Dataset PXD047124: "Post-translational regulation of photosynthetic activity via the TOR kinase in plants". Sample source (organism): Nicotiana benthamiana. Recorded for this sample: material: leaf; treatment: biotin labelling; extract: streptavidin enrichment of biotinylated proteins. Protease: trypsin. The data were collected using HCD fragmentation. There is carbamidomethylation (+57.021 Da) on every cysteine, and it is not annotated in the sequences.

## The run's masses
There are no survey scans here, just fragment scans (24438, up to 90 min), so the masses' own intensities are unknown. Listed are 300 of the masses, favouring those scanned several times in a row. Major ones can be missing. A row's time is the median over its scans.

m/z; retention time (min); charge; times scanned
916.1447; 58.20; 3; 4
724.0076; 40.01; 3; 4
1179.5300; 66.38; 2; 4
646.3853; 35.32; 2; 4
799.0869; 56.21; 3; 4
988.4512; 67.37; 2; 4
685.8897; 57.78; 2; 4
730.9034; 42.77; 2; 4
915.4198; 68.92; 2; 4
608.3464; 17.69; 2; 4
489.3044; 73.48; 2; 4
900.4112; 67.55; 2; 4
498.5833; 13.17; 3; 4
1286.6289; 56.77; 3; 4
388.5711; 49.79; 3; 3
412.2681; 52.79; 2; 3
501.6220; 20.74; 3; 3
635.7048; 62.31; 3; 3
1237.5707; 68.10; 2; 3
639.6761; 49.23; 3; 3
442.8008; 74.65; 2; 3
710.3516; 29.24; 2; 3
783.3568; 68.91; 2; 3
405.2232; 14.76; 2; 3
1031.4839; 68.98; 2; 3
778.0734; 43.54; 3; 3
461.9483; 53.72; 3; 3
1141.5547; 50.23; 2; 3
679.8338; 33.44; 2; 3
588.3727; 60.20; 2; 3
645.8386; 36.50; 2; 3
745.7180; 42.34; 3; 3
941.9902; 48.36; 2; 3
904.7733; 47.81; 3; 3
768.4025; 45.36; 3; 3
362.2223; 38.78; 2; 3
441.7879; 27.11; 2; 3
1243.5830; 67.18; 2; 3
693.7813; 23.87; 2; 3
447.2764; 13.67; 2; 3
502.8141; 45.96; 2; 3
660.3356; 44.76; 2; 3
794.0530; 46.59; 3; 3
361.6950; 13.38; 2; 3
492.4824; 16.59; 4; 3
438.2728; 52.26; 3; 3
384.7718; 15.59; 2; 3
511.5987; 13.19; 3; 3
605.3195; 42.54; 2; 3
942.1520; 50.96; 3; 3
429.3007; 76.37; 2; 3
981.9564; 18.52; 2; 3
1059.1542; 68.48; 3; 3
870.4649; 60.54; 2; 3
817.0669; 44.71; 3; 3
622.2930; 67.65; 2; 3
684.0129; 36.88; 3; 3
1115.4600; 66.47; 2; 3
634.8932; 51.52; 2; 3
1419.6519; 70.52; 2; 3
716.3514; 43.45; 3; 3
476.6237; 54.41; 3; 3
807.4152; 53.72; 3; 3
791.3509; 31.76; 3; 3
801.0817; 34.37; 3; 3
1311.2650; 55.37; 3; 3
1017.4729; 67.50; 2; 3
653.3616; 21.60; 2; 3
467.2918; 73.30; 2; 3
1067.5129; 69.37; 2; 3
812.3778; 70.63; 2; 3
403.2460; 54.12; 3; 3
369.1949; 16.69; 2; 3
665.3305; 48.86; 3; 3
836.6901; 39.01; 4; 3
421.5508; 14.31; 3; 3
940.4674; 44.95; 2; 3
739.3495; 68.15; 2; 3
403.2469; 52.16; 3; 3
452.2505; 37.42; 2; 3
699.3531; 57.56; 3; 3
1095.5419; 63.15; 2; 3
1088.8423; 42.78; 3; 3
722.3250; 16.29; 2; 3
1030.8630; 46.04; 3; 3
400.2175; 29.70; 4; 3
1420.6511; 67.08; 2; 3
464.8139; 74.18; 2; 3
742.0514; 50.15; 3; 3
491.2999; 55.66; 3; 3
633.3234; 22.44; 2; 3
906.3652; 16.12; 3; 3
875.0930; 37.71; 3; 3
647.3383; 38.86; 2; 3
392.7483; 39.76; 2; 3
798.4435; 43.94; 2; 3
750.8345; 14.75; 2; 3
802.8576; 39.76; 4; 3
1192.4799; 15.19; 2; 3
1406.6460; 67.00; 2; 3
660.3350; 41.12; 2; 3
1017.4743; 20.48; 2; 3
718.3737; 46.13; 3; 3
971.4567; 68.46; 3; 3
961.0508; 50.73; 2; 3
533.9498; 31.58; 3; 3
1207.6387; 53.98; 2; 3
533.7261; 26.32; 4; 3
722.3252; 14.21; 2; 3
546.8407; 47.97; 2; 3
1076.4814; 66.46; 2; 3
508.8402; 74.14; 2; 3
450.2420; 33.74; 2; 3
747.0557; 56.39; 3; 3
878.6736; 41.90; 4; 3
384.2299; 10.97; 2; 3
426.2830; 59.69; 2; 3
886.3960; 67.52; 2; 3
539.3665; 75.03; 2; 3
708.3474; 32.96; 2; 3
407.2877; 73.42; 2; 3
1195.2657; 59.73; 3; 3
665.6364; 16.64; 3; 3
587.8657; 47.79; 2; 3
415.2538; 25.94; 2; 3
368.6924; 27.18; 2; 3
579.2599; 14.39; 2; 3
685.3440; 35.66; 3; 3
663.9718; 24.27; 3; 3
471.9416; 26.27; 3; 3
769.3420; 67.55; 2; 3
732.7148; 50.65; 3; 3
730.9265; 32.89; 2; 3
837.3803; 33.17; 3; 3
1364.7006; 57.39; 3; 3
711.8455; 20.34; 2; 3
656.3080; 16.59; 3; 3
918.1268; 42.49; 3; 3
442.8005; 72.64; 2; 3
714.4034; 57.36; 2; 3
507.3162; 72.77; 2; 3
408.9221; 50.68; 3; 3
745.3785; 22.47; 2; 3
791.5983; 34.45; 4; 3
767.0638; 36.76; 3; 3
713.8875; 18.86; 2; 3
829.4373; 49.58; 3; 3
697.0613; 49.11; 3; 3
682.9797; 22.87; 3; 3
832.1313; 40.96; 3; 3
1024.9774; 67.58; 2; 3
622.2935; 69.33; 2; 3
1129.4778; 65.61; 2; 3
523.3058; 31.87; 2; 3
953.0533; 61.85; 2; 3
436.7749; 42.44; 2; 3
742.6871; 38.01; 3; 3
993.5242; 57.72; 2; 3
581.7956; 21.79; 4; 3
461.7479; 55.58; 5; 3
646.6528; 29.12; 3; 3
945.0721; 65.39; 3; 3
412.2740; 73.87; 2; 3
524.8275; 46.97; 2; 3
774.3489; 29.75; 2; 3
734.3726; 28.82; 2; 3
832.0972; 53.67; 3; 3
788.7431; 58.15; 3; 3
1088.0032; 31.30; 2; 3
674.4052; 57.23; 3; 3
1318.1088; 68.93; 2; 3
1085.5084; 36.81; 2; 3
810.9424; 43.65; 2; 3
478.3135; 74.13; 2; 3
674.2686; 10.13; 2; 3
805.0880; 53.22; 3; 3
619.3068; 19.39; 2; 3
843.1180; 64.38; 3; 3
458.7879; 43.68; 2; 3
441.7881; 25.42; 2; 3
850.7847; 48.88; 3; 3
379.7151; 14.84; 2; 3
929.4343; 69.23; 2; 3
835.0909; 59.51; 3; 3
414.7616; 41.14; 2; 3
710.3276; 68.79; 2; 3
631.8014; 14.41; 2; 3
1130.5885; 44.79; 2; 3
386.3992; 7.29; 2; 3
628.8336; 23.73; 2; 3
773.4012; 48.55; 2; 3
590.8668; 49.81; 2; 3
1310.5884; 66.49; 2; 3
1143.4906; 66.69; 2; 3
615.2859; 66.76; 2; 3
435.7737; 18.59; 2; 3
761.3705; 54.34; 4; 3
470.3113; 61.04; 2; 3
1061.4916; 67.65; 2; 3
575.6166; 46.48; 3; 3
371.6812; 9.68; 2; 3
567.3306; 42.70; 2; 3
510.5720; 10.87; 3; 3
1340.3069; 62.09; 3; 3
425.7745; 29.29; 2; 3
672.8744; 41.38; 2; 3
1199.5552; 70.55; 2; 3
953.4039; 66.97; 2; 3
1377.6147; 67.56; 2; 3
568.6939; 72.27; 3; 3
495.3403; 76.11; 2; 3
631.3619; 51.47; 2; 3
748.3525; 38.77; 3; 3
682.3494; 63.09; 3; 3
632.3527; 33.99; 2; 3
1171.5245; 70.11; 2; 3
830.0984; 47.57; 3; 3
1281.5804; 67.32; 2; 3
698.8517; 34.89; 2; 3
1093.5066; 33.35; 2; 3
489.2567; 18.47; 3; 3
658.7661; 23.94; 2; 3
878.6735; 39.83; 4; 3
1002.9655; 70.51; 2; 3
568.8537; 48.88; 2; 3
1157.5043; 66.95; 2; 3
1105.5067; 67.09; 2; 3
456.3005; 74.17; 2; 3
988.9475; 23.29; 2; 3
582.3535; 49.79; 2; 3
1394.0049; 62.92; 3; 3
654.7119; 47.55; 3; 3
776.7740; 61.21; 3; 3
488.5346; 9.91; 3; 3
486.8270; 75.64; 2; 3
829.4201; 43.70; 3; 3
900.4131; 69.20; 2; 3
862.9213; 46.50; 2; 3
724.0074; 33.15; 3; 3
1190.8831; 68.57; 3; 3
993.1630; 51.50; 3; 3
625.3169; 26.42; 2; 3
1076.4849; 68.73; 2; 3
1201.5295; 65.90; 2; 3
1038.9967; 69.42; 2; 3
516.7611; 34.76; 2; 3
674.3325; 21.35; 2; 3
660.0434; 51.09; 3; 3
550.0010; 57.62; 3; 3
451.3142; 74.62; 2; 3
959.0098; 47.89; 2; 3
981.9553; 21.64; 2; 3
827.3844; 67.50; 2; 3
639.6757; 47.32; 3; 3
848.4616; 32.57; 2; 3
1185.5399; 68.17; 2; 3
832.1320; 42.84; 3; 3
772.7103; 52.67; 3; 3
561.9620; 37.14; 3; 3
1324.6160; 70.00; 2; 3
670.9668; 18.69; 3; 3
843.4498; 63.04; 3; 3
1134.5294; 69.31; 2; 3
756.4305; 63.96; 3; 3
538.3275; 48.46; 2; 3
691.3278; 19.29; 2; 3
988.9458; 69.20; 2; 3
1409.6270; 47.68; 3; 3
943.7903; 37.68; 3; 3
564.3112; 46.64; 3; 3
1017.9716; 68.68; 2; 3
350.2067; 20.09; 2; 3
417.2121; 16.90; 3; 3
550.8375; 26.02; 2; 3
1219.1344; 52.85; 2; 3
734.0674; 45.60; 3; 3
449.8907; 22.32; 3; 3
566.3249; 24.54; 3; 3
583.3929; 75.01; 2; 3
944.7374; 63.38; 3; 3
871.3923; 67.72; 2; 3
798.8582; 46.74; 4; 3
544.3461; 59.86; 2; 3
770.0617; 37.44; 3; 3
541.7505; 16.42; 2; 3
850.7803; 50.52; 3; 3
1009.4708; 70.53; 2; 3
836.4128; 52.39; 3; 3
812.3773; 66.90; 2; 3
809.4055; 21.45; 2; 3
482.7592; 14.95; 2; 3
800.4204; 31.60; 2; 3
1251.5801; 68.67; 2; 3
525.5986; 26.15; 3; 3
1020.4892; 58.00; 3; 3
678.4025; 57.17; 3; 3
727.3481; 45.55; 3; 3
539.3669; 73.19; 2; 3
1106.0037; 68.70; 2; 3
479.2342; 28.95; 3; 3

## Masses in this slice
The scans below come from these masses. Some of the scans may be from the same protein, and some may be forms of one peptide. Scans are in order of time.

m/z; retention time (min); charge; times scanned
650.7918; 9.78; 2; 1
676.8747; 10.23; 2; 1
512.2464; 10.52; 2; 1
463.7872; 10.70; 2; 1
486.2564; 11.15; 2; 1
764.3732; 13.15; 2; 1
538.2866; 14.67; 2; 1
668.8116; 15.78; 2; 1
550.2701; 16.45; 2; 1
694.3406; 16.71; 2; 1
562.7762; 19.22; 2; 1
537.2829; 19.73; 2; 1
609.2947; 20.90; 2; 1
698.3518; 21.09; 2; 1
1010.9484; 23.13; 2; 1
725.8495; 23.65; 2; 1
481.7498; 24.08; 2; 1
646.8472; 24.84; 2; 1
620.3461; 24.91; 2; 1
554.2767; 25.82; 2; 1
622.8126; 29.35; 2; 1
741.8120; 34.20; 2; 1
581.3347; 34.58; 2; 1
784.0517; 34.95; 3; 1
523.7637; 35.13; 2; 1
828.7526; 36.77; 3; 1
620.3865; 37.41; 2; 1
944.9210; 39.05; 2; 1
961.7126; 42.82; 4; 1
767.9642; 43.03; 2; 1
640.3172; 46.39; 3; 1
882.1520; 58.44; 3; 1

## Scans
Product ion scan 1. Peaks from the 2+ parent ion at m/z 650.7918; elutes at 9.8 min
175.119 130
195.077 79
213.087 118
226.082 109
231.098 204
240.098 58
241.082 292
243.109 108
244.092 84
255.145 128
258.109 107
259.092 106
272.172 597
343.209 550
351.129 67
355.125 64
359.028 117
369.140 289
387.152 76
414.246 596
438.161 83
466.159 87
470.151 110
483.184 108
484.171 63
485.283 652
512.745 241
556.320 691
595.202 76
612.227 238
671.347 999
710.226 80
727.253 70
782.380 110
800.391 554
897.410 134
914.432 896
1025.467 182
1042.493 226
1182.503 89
Assigned peaks: 671.347 [y7], 914.432 [y9], 556.320 [y6], 485.283 [y5], 272.172 [y2], 414.246 [y4], 800.391 [y8], 343.209 [y3], 241.082 [b2-H2O], 369.140 [b3-H2O], 512.745 [y10-H2O++], 612.227 [b5-H2O], 1042.493 [y10], 231.098 [a2], 1025.467 [y10-NH3], 897.410 [y9-NH3], 175.119 [y1], 255.145 [y2-NH3], 782.380 [y8-H2O], 226.082 [int NE-H2O], 243.109 [int QN], 483.184 [b4-H2O], 258.109 [int EQ], 259.092 [b2], 244.092 [int NE], 387.152 [b3], 727.253 [b6-H2O], 484.171 [b4-NH3], 240.098 [int EQ-H2O]
Top candidate: EEQNEDAAAAPR
Confidence: 0.99

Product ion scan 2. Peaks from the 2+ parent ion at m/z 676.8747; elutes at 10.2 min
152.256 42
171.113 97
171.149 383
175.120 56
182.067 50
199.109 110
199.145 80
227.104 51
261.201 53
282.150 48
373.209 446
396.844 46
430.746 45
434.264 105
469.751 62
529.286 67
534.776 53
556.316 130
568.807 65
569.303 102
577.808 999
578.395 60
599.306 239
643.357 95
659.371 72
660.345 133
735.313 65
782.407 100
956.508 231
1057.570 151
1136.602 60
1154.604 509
Assigned peaks: 577.808 [y10++], 1154.604 [y10], 373.209 [y3], 171.149 [a2], 599.306 [y5], 956.508 [y8], 199.109 [int PT], 171.113 [int PT-CO], 199.145 [b2], 529.286 [y9++], 568.807 [y10-H2O++], 469.751 [y8-H2O++], 1136.602 [y10-H2O], 227.104 [int PE]
Top candidate: VVPTTQKPEPEK
Confidence: 0.90

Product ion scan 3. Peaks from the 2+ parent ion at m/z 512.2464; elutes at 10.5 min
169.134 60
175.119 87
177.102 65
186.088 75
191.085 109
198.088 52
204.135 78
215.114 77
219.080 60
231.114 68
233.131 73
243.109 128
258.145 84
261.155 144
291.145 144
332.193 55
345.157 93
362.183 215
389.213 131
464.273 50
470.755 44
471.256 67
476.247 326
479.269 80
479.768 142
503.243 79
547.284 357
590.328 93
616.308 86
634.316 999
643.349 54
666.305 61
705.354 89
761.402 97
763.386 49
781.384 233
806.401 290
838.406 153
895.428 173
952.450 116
Assigned peaks: 634.316 [y8], 547.284 [y7], 476.247 [y6], 781.384 [y9], 895.428 [y11], 838.406 [y10], 261.155 [y3], 389.213 [y5], 243.109 [b4], 952.450 [y12], 616.308 [y8-H2O], 503.243 [p-H2O++], 204.135 [y2], 215.114 [a4], 186.088 [b3], 332.193 [y4]
Top candidate: AGGGFSASGAGGK
Confidence: 0.99

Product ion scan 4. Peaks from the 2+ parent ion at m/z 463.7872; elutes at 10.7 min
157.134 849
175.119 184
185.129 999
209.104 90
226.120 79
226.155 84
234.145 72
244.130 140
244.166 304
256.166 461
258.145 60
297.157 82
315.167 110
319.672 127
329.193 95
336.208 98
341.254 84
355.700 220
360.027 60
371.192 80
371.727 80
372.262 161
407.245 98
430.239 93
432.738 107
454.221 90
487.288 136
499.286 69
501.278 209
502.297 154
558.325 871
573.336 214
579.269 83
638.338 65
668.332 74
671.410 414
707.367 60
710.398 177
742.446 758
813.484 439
Assigned peaks: 185.129 [b2], 558.325 [y5], 157.134 [a2], 742.446 [y7], 256.166 [b3], 813.484 [y8], 671.410 [y6], 244.166 [y2], 372.262 [y3], 244.130 [int DK], 487.288 [y4], 315.167 [int ADK], 407.245 [y8++], 336.208 [y6++], 226.155 [y2-H2O], 371.192 [int AIAD], 371.727 [y7++]
Top candidate: LAAIADKPK
Confidence: 0.99

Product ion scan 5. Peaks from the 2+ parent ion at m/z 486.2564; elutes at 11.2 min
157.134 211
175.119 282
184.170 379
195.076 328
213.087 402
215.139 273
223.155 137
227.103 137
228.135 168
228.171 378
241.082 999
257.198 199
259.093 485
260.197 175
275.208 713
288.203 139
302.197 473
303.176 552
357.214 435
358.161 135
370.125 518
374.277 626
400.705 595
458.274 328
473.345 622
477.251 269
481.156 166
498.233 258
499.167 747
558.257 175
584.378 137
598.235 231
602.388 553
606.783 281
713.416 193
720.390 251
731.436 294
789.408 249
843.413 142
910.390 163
Assigned peaks: 241.082 [b2], 499.167 [b4], 275.208 [y2], 374.277 [y3], 473.345 [y4], 602.388 [y5], 370.125 [b3], 259.093 [int EE], 357.214 [y6-H2O++], 213.087 [a2], 228.171 [int VK], 731.436 [y6], 477.251 [p-H2O++], 598.235 [b5], 257.198 [y2-H2O], 713.416 [y6-H2O], 481.156 [b4-H2O], 584.378 [y5-H2O], 358.161 [int EEV]
Top candidate: (-17.03)-QEEEVVKK
Confidence: 0.99

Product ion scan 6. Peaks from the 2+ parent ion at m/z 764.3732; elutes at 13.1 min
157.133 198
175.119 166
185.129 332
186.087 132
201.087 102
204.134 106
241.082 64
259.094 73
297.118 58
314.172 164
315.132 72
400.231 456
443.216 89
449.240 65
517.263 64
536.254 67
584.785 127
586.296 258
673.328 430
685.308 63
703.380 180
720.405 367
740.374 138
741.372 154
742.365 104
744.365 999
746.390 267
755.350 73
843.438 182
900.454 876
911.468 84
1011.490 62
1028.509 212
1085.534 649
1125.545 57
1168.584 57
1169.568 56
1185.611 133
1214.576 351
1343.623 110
Assigned peaks: 744.365 [y7], 900.454 [y9], 1085.534 [y11], 400.231 [y3], 673.328 [y6], 1214.576 [y12], 185.129 [b2], 586.296 [y5], 1028.509 [y10], 157.133 [a2], 843.438 [y8], 175.119 [y1], 314.172 [b3], 186.087 [int GQ], 1343.623 [y13], 201.087 [int AE], 443.216 [b4], 259.094 [int EE], 315.132 [int EGQ], 241.082 [int EE-H2O], 1011.490 [y10-NH3], 297.118 [int EGQ-H2O]
Top candidate: LAEEGQGVASGEPQR
Confidence: 0.99

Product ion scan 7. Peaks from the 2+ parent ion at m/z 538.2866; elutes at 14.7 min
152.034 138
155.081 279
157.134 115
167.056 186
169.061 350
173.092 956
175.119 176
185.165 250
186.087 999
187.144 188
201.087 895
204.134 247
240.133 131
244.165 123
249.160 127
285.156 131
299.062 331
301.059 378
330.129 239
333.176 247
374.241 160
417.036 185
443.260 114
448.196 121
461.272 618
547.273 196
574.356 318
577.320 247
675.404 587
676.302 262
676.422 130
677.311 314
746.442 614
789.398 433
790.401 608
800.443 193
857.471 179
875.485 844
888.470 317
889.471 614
Assigned peaks: 173.092 [a2], 201.087 [b2], 875.485 [y9], 461.272 [y5], 746.442 [y8], 675.404 [y7], 574.356 [y6], 330.129 [b3], 857.471 [y9-H2O], 374.241 [y4], 443.260 [y5-H2O]
Top candidate: AEEATISGGLK
Confidence: 0.99

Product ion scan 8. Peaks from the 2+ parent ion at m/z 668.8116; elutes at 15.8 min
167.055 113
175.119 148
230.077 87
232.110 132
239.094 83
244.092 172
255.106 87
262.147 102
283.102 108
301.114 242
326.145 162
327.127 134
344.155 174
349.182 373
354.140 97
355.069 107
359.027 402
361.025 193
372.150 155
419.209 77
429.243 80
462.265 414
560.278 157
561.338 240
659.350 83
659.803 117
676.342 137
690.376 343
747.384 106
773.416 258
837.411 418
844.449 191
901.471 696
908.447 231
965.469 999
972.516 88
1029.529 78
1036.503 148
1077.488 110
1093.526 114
Assigned peaks: 965.469 [y9], 901.471 [y9-CH4SO], 837.411 [y7], 462.265 [y4], 349.182 [y3], 690.376 [y6], 773.416 [y7-CH4SO], 301.114 [b4], 561.338 [y5], 908.447 [y8], 844.449 [y8-CH4SO], 344.155 [a5], 244.092 [b3], 372.150 [b5], 1036.503 [y10], 175.119 [y1], 659.803 [p-H2O++], 1093.526 [y11], 283.102 [b4-H2O], 262.147 [y2], 354.140 [b5-H2O], 230.077 [int GDG], 1029.529 [y11-CH4SO], 419.209 [y7++]
Top candidate: AGDGAGAM(+15.99)EVLSSR
Confidence: 0.99

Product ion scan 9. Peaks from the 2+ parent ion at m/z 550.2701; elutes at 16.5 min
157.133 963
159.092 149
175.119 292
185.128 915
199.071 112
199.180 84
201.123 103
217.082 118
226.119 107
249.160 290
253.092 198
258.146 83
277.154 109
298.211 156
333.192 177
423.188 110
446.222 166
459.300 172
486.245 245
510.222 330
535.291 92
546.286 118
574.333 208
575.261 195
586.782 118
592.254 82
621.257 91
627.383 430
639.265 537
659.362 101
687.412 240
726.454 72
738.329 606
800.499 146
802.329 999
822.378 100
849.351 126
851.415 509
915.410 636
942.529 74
Assigned peaks: 802.329 [y6], 157.133 [a2], 185.128 [b2], 915.410 [y7], 738.329 [y6-CH4SO], 639.265 [y5], 851.415 [y7-CH4SO], 510.222 [y4], 249.160 [int LY-CO], 446.222 [y4-CH4SO], 298.211 [b3], 217.082 [int ES], 199.071 [int ES-H2O], 423.188 [y3], 277.154 [int LY], 621.257 [y5-H2O], 258.146 [y2-H2O]
Top candidate: ALLYESM(+15.99)EK
Confidence: 0.99

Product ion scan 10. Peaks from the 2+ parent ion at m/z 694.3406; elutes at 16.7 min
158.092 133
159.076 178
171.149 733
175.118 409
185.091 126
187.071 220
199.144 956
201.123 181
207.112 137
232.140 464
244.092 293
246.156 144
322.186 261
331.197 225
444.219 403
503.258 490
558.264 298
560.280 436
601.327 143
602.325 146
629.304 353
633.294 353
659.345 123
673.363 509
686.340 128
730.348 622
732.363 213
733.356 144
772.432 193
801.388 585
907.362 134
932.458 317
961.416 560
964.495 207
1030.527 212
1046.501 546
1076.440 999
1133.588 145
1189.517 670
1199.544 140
Assigned peaks: 1076.440 [y10], 199.144 [b2], 171.149 [a2], 1189.517 [y11], 730.348 [y7], 801.388 [y8], 961.416 [y9], 232.140 [y2], 175.118 [y1], 444.219 [y4], 629.304 [y6], 558.264 [y5], 158.092 [y1-NH3]
Top candidate: VVLDCATANPDGR
Confidence: 0.65
Other possibilities: VVIDCATANPDGR 0.25
Leucine and isoleucine cannot be told apart here.

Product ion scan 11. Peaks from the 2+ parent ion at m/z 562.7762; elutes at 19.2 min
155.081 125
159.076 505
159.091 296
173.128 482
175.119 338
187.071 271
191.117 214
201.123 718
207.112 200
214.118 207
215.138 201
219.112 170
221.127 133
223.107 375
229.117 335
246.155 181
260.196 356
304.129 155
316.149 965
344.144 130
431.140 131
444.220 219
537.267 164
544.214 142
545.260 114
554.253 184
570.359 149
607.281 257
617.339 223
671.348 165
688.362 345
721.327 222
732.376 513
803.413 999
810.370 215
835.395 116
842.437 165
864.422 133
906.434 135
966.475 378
Assigned peaks: 688.362 [y6], 175.119 [y1], 191.117 [a2], 246.155 [y2], 219.112 [b2], 842.437 [y8-CH4SO], 906.434 [y8], 835.395 [y7]
Top candidate: AFAM(+15.99)AELEAR
Confidence: 0.99

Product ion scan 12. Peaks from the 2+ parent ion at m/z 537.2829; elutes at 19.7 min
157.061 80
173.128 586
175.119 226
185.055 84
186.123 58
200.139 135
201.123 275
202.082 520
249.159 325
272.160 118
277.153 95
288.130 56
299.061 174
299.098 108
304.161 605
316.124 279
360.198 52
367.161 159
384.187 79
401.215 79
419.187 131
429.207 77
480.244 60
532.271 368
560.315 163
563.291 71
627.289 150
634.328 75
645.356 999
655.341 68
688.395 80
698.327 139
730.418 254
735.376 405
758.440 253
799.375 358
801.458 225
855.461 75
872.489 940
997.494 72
Assigned peaks: 645.356 [y5], 872.489 [y7], 304.161 [y2], 202.082 [b2], 532.271 [y4], 316.124 [b3], 758.440 [y6], 175.119 [y1], 419.187 [y3], 299.098 [b3-NH3], 185.055 [b2-NH3], 401.215 [a4], 429.207 [b4], 855.461 [y7-NH3], 288.130 [a3]
Top candidate: SNNILLDER
Confidence: 0.99

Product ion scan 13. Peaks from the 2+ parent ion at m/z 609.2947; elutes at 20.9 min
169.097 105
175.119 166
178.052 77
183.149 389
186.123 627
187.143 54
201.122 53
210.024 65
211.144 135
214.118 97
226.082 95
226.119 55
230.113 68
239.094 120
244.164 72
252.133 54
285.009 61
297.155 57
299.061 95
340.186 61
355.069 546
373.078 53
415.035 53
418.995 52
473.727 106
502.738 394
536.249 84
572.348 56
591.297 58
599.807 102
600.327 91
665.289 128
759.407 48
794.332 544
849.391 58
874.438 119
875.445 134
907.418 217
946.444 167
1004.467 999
Assigned peaks: 1004.467 [y8], 186.123 [a2], 794.332 [y6], 502.738 [y8++], 183.149 [int PI-CO], 907.418 [y7], 175.119 [y1], 211.144 [int PI], 665.289 [y5], 214.118 [b2], 536.249 [y4], 340.186 [int PIE]
Top candidate: NVPIEEMTER
Confidence: 0.99

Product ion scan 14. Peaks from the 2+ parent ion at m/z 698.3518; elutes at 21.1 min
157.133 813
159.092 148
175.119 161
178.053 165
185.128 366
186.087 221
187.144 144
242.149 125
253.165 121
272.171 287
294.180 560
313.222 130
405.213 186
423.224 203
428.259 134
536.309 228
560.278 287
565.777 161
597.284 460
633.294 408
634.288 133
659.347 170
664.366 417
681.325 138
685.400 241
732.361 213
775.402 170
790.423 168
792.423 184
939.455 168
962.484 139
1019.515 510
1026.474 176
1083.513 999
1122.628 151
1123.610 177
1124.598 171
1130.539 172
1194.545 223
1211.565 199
Assigned peaks: 1083.513 [y10], 157.133 [a2], 294.180 [y2], 1019.515 [y10-CH4SO], 597.284 [y11-H2O++], 664.366 [y6], 185.128 [b2], 536.309 [y4], 1194.545 [y11-NH3], 186.087 [int QG], 423.224 [y3], 1211.565 [y11], 405.213 [y3-H2O], 792.423 [y7], 1026.474 [y9], 775.402 [y7-NH3], 939.455 [y8], 242.149 [int LQ]
Top candidate: ALQGSM(+15.99)QGALEFK
Confidence: 0.99

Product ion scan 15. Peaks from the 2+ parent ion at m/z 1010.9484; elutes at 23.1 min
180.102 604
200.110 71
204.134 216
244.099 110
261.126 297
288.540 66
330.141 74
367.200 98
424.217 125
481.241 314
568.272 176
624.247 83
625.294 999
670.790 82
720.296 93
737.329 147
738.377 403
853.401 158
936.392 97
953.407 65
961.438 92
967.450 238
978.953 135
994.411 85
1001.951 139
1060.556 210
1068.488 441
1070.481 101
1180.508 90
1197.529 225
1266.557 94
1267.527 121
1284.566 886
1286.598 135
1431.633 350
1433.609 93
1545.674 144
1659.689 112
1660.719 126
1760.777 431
Assigned peaks: 625.294 [y7], 1284.566 [y13], 1068.488 [y11], 1760.777 [y17], 738.377 [y8], 1431.633 [y14], 481.241 [y5], 261.126 [b2], 967.450 [y10], 1197.529 [y12], 204.134 [y2], 568.272 [y6], 853.401 [y9], 737.329 [b6], 1545.674 [y15], 1001.951 [p-H2O++], 978.953 [p-CH4SO++], 424.217 [y4], 1267.527 [y13-NH3], 367.200 [y3], 1266.557 [y13-H2O], 720.296 [b6-NH3], 1180.508 [y12-NH3], 330.141 [int TNN], 953.407 [b8]
Top candidate: IM(+15.99)TNNFSETNDIGSGGYGK
Confidence: 0.99

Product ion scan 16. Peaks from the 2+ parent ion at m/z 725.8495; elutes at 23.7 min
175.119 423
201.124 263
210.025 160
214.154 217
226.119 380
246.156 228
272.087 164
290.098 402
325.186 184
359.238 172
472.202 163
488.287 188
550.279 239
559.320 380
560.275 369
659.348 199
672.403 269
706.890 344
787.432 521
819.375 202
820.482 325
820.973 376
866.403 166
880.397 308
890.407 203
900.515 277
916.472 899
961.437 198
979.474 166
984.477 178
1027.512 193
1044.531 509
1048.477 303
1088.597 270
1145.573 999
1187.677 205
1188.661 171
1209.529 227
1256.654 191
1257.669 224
Assigned peaks: 1145.573 [y10], 916.472 [y8], 787.432 [y7], 1044.531 [y9], 175.119 [y1], 559.320 [y5], 672.403 [y6], 246.156 [y2], 1027.512 [y9-NH3], 488.287 [y4], 359.238 [y3]
Top candidate: ASM(+15.99)TQEDLAELAR
Confidence: 0.99

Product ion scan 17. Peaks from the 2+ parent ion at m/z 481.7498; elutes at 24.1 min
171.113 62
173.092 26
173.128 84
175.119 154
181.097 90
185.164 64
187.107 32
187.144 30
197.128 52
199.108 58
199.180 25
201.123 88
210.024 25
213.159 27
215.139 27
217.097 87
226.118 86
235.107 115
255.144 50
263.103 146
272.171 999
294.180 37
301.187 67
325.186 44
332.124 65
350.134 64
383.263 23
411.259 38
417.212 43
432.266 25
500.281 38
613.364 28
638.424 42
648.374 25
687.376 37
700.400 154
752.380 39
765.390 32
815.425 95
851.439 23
Assigned peaks: 272.171 [y2], 700.400 [y6], 175.119 [y1], 263.103 [b2], 235.107 [a2], 815.425 [y7], 201.123 [int SL], 173.128 [int SL-CO], 332.124 [b3-H2O], 350.134 [b3], 255.144 [y2-NH3], 500.281 [y4], 613.364 [y5]
Top candidate: FDSLIDPR
Confidence: 0.99

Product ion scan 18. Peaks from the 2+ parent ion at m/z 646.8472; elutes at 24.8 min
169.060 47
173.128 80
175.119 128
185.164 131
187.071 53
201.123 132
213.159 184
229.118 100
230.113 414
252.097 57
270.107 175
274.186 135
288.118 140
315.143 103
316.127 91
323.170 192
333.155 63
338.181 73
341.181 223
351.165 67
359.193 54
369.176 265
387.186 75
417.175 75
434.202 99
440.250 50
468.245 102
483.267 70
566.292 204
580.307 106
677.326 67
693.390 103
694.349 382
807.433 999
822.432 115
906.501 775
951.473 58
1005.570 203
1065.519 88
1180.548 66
Assigned peaks: none made
Top candidate: unknown

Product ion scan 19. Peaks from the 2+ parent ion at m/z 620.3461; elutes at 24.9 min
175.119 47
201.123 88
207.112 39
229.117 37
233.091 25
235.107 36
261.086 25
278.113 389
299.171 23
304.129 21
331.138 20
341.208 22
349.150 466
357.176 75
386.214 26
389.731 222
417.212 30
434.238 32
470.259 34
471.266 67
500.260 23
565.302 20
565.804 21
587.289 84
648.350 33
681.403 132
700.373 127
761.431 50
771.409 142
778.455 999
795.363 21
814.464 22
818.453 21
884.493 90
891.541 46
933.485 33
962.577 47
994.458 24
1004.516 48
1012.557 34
Assigned peaks: 778.455 [y7], 349.150 [b3], 278.113 [b2], 389.731 [y7++], 681.403 [y6], 471.266 [y4], 761.431 [y7-NH3], 962.577 [y9], 175.119 [y1], 891.541 [y8], 261.086 [b2-NH3], 299.171 [int NAL], 341.208 [y6++], 331.138 [b3-H2O]
Top candidate: YNALPPLPAQR
Confidence: 0.99
Further peaks fit a co-eluting peptide: DIQLAISNPNR (2+, m/z 620.84): 229.117 [b2], 357.176 [b3], 386.214 [y3], 470.259 [b4], 500.260 [y4], 587.289 [y5], 700.373 [y6], 771.409 [y7], 884.493 [y8], 1012.557 [y9]

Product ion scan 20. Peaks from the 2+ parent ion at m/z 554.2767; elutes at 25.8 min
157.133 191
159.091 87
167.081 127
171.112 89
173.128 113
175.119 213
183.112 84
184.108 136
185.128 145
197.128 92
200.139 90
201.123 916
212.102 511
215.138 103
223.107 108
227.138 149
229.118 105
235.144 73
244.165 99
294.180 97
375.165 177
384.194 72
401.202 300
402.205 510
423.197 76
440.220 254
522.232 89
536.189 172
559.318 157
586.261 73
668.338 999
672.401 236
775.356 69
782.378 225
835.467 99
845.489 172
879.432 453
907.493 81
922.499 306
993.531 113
Assigned peaks: 668.338 [y5], 201.123 [a2], 879.432 [y7], 782.378 [y6], 375.165 [int PNY], 229.118 [b2], 294.180 [y2], 522.232 [int PNYF], 423.197 [int PNPN], 586.261 [int PNPNY]
Top candidate: DIPNPNYFK
Confidence: 0.99

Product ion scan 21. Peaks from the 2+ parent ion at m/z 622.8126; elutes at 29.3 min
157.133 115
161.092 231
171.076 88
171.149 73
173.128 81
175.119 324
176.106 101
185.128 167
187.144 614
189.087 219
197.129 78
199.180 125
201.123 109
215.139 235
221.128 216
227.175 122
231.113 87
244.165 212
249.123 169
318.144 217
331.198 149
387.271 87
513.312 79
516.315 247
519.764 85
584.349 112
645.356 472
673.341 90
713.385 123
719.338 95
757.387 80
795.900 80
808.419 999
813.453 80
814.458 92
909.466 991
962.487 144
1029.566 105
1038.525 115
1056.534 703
Assigned peaks: 808.419 [y6], 909.466 [y7], 1056.534 [y8], 645.356 [y5], 175.119 [y1], 516.315 [y4], 161.092 [a2], 189.087 [b2], 318.144 [b3-H2O], 221.128 [int TF-CO], 249.123 [int TF], 1038.525 [y8-H2O], 171.076 [b2-H2O], 231.113 [int TF-H2O], 387.271 [y3], 519.764 [y8-H2O++]
Top candidate: STFTYEELVR
Confidence: 0.99

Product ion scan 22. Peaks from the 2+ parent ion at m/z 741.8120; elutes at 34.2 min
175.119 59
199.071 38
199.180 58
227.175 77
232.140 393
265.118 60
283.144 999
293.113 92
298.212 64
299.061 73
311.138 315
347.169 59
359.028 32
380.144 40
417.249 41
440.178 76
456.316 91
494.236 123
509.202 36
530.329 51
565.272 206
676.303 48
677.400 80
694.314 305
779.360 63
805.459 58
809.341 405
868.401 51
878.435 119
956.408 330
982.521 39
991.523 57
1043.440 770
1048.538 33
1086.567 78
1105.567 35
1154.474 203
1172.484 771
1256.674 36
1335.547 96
Assigned peaks: 283.144 [a2], 1172.484 [y10], 1043.440 [y9], 809.341 [y7], 232.140 [y2], 956.408 [y8], 311.138 [b2], 694.314 [y6], 565.272 [y5], 1154.474 [y10-H2O], 494.236 [y4], 1335.547 [y11], 293.113 [int YE], 440.178 [b3], 265.118 [int YE-CO], 347.169 [y3], 175.119 [y1], 676.303 [y6-H2O], 380.144 [int YES], 509.202 [b4-H2O]
Top candidate: FYESFDEAFDGR
Confidence: 0.99

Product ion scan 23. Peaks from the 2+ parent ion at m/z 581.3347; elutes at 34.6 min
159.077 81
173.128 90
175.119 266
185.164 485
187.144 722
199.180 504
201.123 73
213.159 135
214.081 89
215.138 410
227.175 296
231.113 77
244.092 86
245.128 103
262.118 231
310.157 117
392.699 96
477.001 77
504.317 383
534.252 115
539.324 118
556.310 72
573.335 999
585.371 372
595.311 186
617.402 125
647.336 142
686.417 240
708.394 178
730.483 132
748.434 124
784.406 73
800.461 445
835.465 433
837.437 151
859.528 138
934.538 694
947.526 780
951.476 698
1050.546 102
Assigned peaks: 573.335 [y5], 947.526 [y8], 187.144 [a2], 800.461 [y7], 215.138 [b2], 175.119 [y1], 686.417 [y6], 556.310 [y5-NH3]
Top candidate: TLFNLPSTIR
Confidence: 0.99

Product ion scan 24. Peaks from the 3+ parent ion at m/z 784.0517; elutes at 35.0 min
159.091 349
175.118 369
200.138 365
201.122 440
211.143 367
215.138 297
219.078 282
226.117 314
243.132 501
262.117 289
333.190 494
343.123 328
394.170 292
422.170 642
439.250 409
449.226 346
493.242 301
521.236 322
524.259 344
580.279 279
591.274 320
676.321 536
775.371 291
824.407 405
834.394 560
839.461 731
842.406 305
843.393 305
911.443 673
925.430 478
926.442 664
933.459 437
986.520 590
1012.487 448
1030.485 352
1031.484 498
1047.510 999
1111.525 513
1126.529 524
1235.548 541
Assigned peaks: 911.443 [y8], 676.321 [y12++], 1126.529 [y10], 1012.487 [y9], 201.122 [b2], 824.407 [y7], 449.226 [y4]
Top candidate: LSDSAPLLDSPQNTSFDLSQSK
Confidence: 0.90

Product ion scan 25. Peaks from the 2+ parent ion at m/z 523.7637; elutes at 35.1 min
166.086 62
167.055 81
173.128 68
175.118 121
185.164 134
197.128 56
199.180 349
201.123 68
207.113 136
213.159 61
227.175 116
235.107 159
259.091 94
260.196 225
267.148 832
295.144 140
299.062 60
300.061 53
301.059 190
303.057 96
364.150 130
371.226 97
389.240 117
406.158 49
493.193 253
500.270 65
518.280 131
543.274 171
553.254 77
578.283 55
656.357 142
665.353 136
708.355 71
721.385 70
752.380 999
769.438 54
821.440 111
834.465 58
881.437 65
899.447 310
Assigned peaks: 752.380 [y6], 267.148 [a2], 899.447 [y7], 493.193 [int SFEE], 260.196 [y2], 235.107 [int FS], 295.144 [b2], 665.353 [y5], 207.113 [int FS-CO], 518.280 [y4], 364.150 [int SFE], 389.240 [y3], 371.226 [y3-H2O], 259.091 [int EE], 500.270 [y4-H2O], 881.437 [y7-H2O], 406.158 [int FEE]
Top candidate: FFSFEELK
Confidence: 0.99

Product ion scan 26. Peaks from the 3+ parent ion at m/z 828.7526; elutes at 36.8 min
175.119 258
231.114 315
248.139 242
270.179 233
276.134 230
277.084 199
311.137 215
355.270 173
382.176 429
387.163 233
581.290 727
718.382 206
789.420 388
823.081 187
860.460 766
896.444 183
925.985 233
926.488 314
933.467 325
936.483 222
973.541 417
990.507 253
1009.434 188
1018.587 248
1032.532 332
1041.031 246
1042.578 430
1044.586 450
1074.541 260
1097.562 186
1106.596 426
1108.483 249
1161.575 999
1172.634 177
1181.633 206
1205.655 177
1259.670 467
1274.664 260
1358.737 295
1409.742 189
Assigned peaks: 860.460 [y8], 1259.670 [y12], 1044.586 [y10], 973.541 [y9], 789.420 [y7], 926.488 [y17++ 13C], 1358.737 [y13], 175.119 [y1], 990.507 [y18++], 1108.483 [b9-H2O], 1041.031 [y19++], 248.139 [a2], 925.985 [y17++], 387.163 [b3-NH3], 276.134 [b2], 718.382 [y6], 1009.434 [b8-H2O], 823.081 [p-NH3+++], 1172.634 [y11]
Top candidate: QFQTETEYVVSQAIAAQEASKR
Confidence: 0.99

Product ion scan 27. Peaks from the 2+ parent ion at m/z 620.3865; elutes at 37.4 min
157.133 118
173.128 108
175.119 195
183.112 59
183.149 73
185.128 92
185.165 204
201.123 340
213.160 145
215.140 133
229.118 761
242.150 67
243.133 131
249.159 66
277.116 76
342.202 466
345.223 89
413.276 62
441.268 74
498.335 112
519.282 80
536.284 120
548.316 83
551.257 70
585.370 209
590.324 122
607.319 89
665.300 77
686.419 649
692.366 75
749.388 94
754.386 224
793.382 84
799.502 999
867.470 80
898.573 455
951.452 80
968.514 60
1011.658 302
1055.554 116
Assigned peaks: 799.502 [y7], 229.118 [b2], 686.419 [y6], 342.202 [b3], 898.573 [y8], 201.123 [a2], 1011.658 [y9], 585.370 [y5], 185.165 [int LV-CO], 175.119 [y1], 213.160 [int LV], 215.140 [int IT], 243.133 [int EL], 498.335 [y4], 441.268 [b4], 413.276 [a4]
Top candidate: VELVITSPLLR
Confidence: 0.99

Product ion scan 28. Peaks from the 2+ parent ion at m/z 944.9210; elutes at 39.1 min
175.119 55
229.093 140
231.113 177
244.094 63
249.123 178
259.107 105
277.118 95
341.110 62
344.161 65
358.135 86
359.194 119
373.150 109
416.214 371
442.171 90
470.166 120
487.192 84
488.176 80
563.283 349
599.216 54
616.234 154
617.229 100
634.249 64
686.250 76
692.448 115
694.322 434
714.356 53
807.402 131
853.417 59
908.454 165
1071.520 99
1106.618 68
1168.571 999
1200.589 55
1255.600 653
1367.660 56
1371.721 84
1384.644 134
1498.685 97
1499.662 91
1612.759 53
Assigned peaks: 1168.571 [y10], 1255.600 [y11], 694.322 [y6], 416.214 [y4], 563.283 [y5], 249.123 [a2], 908.454 [y8], 616.234 [b5-H2O], 229.093 [int NN], 1384.644 [y12], 807.402 [y7], 359.194 [y3], 373.150 [b3-H2O], 259.107 [b2-H2O], 1071.520 [y9], 1498.685 [y13], 277.118 [b2], 358.135 [int NNE], 487.192 [b4-H2O], 488.176 [b4-NH3], 634.249 [b5], 244.094 [int NE]
Top candidate: EFNNESPYTIMFGPDK
Confidence: 0.99

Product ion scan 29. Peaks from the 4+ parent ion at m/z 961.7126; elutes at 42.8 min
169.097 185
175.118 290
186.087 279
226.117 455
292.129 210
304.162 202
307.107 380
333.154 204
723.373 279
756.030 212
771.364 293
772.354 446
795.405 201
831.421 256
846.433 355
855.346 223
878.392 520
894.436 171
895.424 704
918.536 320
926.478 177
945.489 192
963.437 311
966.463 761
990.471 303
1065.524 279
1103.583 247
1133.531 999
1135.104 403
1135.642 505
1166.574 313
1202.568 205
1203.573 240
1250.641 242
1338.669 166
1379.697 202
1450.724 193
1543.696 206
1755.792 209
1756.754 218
Assigned peaks: 878.392 [y14++], 772.354 [y12++], 175.118 [y1], 186.087 [b2], 1203.573 [y9 13C], 1755.792 [y14], 1543.696 [y12], 1202.568 [y9], 333.154 [b3], 304.162 [y2]
Top candidate: ANFLSDDDFEPPLIPAETIPDPEDKKPEDWDER with an M+3 precursor
Confidence: 0.60

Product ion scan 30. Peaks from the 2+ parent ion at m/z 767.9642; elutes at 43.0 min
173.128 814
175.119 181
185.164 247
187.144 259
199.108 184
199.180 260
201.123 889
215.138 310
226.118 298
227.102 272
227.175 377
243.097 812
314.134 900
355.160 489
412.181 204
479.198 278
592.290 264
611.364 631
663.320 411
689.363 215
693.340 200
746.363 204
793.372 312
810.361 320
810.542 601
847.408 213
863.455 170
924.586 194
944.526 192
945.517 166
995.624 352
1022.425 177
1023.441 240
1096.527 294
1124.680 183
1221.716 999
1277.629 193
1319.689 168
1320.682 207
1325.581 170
Assigned peaks: 1221.716 [y11], 201.123 [b2], 173.128 [a2], 611.364 [y11++], 810.542 [y7], 995.624 [y9], 412.181 [int PEAN], 924.586 [y8]
Top candidate: SILPEANPLLQIVK
Confidence: 0.90

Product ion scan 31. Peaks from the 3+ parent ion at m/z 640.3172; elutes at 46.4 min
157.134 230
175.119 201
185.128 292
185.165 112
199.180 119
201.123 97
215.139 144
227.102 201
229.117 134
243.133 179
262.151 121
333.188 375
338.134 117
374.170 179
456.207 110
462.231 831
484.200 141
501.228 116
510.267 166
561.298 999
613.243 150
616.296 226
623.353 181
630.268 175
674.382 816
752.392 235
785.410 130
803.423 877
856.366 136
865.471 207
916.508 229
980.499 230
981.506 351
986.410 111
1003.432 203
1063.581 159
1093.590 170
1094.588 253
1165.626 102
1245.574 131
Assigned peaks: 561.298 [y5], 803.423 [y7], 462.231 [y4], 674.382 [y6], 333.188 [y3], 916.508 [y8], 616.296 [int PEFLE], 1003.432 [b9], 175.119 [y1], 227.102 [int EP], 374.170 [int PEF], 243.133 [int IE], 630.268 [b6], 1063.581 [y9], 613.243 [b6-NH3], 215.139 [int IE-CO], 484.200 [b5-NH3], 856.366 [b8], 229.117 [int VE], 1245.574 [b11], 785.410 [y7-H2O], 262.151 [y2], 501.228 [b5], 986.410 [b9-NH3], 201.123 [int VE-CO]
Top candidate: GTDNIEPEFLELVEASR
Confidence: 0.99

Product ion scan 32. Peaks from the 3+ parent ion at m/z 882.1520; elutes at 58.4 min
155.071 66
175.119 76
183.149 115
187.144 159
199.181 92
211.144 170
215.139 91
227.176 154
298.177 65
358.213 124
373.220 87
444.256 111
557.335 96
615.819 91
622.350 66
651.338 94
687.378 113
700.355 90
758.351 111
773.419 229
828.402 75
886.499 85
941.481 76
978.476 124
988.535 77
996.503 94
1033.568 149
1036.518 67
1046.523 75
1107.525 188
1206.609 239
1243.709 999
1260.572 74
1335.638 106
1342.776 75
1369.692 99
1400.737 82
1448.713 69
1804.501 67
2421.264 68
Assigned peaks: 1243.709 [y11], 773.419 [y7], 211.144 [int PL], 227.176 [b2], 1033.568 [y9], 358.213 [int PLF], 183.149 [int PL-CO], 444.256 [y4], 557.335 [y5], 199.181 [a2], 373.220 [y3], 886.499 [y8], 1400.737 [b14], 988.535 [b10], 175.119 [y1], 1342.776 [y12], 622.350 [y11++]
Top candidate: ILLGCGVGFANQAVPLFLSEIAPTR with an M+1 precursor
Confidence: 0.90

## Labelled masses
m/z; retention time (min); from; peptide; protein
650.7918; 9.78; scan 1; EEQNEDAAAAPR; Calnexin homolog 1-like (A0A1U7Y0A6)
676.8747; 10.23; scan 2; VVPTTQKPEPEK; a variant or close relative of Exocyst complex component SEC5 (A0A1U7W332)
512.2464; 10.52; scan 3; AGGGFSASGAGGK; Sugar transport protein 13 (A0A1U7VB64)
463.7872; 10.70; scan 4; LAAIADKPK; Molybdate-anion transporter (A0A1U7XZ10)
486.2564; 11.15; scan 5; (-17.03)-QEEEVVKK; Uncharacterized protein LOC104209985 isoform X1 (A0A1U7V4A9)
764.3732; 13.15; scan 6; LAEEGQGVASGEPQR; Protein ROOT HAIR DEFECTIVE 3 homolog (A0A1U7W4M5)
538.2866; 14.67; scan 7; AEEATISGGLK; a variant or close relative of Calnexin homolog 1-like (A0A1U7Y0A6)
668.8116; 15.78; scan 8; AGDGAGAM(+15.99)EVLSSR; Uncharacterized transmembrane protein DDB_G0289901 (A0A1U7UVL1)
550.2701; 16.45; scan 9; ALLYESM(+15.99)EK; Uncharacterized transmembrane protein DDB_G0289901 (A0A1U7UVL1)
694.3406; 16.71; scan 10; VVLDCATANPDGR (I or L uncertain); ATP citrate synthase (A0A1U7W6I8)
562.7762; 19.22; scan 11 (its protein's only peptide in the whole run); AFAM(+15.99)AELEAR; Clp protease-related protein At4g12060, chloroplastic (A0A1U7V1V3) (rests on one peptide)
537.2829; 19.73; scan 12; SNNILLDER; RLK1
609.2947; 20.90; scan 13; NVPIEEMTER; Sugar transport protein 13 (A0A1U7VB64)
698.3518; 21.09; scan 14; ALQGSM(+15.99)QGALEFK; RLK1
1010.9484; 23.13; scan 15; IM(+15.99)TNNFSETNDIGSGGYGK; RLK1
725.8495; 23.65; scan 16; ASM(+15.99)TQEDLAELAR; Presequence protease 1, chloroplastic/mitochondrial-like (A0A1U7V1K6)
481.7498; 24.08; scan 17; FDSLIDPR; non-specific serine/threonine protein kinase (A0A1U7X440)
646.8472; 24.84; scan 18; unlabelled; -
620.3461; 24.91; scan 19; YNALPPLPAQR; Uncharacterized GTP-binding protein At5g64813 (A0A1U7WXE5)
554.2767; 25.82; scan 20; DIPNPNYFK; Calnexin homolog 1-like (A0A1U7Y0A6)
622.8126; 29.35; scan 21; STFTYEELVR; non-specific serine/threonine protein kinase (A0A1U7X440)
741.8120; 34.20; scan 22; FYESFDEAFDGR; a variant or close relative of Calnexin homolog 1-like (A0A1U7Y0A6)
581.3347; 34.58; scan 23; TLFNLPSTIR; Exocyst complex component SEC5 (A0A1U7W332)
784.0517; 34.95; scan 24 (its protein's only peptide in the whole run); LSDSAPLLDSPQNTSFDLSQSK; Sucrose transport protein SUC3 isoform X1 (A0A1U7V3G4) (rests on one peptide)
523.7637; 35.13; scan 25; FFSFEELK; RLK1
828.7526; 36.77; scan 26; QFQTETEYVVSQAIAAQEASKR; Protein ROOT HAIR DEFECTIVE 3 homolog (A0A1U7W4M5)
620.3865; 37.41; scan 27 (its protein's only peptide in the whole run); VELVITSPLLR; Phosphoglycerate mutase-like protein 1 isoform X1 (A0AC58SBK8) (rests on one peptide)
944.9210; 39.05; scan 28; EFNNESPYTIMFGPDK; Calnexin homolog 1-like (A0A1U7Y0A6)
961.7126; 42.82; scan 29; ANFLSDDDFEPPLIPAETIPDPEDKKPEDWDER with an M+3 precursor (uncertain); Calnexin homolog 1-like (A0A1U7Y0A6), if the peptide is right
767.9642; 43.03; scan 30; SILPEANPLLQIVK; a variant or close relative of Uncharacterized protein At2g34460, chloroplastic-like (A0A1U7UXY7)
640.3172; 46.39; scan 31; GTDNIEPEFLELVEASR; Sugar transport protein 13 (A0A1U7VB64)
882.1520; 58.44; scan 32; ILLGCGVGFANQAVPLFLSEIAPTR with an M+1 precursor; Sugar transport protein 13 (A0A1U7VB64)

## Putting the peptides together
- Scans 1, 7, 20, 22 and 28: 5 peptides of Calnexin homolog 1-like (LOC104239286, A0A1U7Y0A6, Nicotiana sylvestris) or of its close relatives. Scan 29 may belong here too.
- Scans 2 and 23: 2 peptides of Exocyst complex component SEC5 (LOC104222125, A0A1U7W332, Nicotiana sylvestris) or of its close relatives.
- Scans 3, 13, 31 and 32: 4 peptides of Sugar transport protein 13 (LOC104215490, A0A1U7VB64, Nicotiana sylvestris). These scans cover residues 2-14, 142-166, 248-264 and 478-487 of its 523 residues.
- Scans 6 and 26: 2 peptides of Protein ROOT HAIR DEFECTIVE 3 homolog (LOC104220115, A0A1U7W4M5, Nicotiana sylvestris). These scans cover residues 656-677 and 758-772 of its 819 residues.
- Scans 8 and 9: 2 peptides of Uncharacterized transmembrane protein DDB_G0289901 (LOC104210960, A0A1U7UVL1, Nicotiana sylvestris). These scans cover residues 425-438 and 473-481 of its 514 residues.
- Scans 12, 14, 15 and 25: 4 peptides of non-specific serine/threonine protein kinase (RLK1, A0A1P8SF01, Nicotiana benthamiana). These scans cover residues 614-640, 657-669 and 754-762 of its 948 residues.
- Scans 17 and 21: 2 peptides of non-specific serine/threonine protein kinase (LOC104230508, A0A1U7X440, Nicotiana sylvestris). These scans cover residues 275-284 and 517-524 of its 667 residues.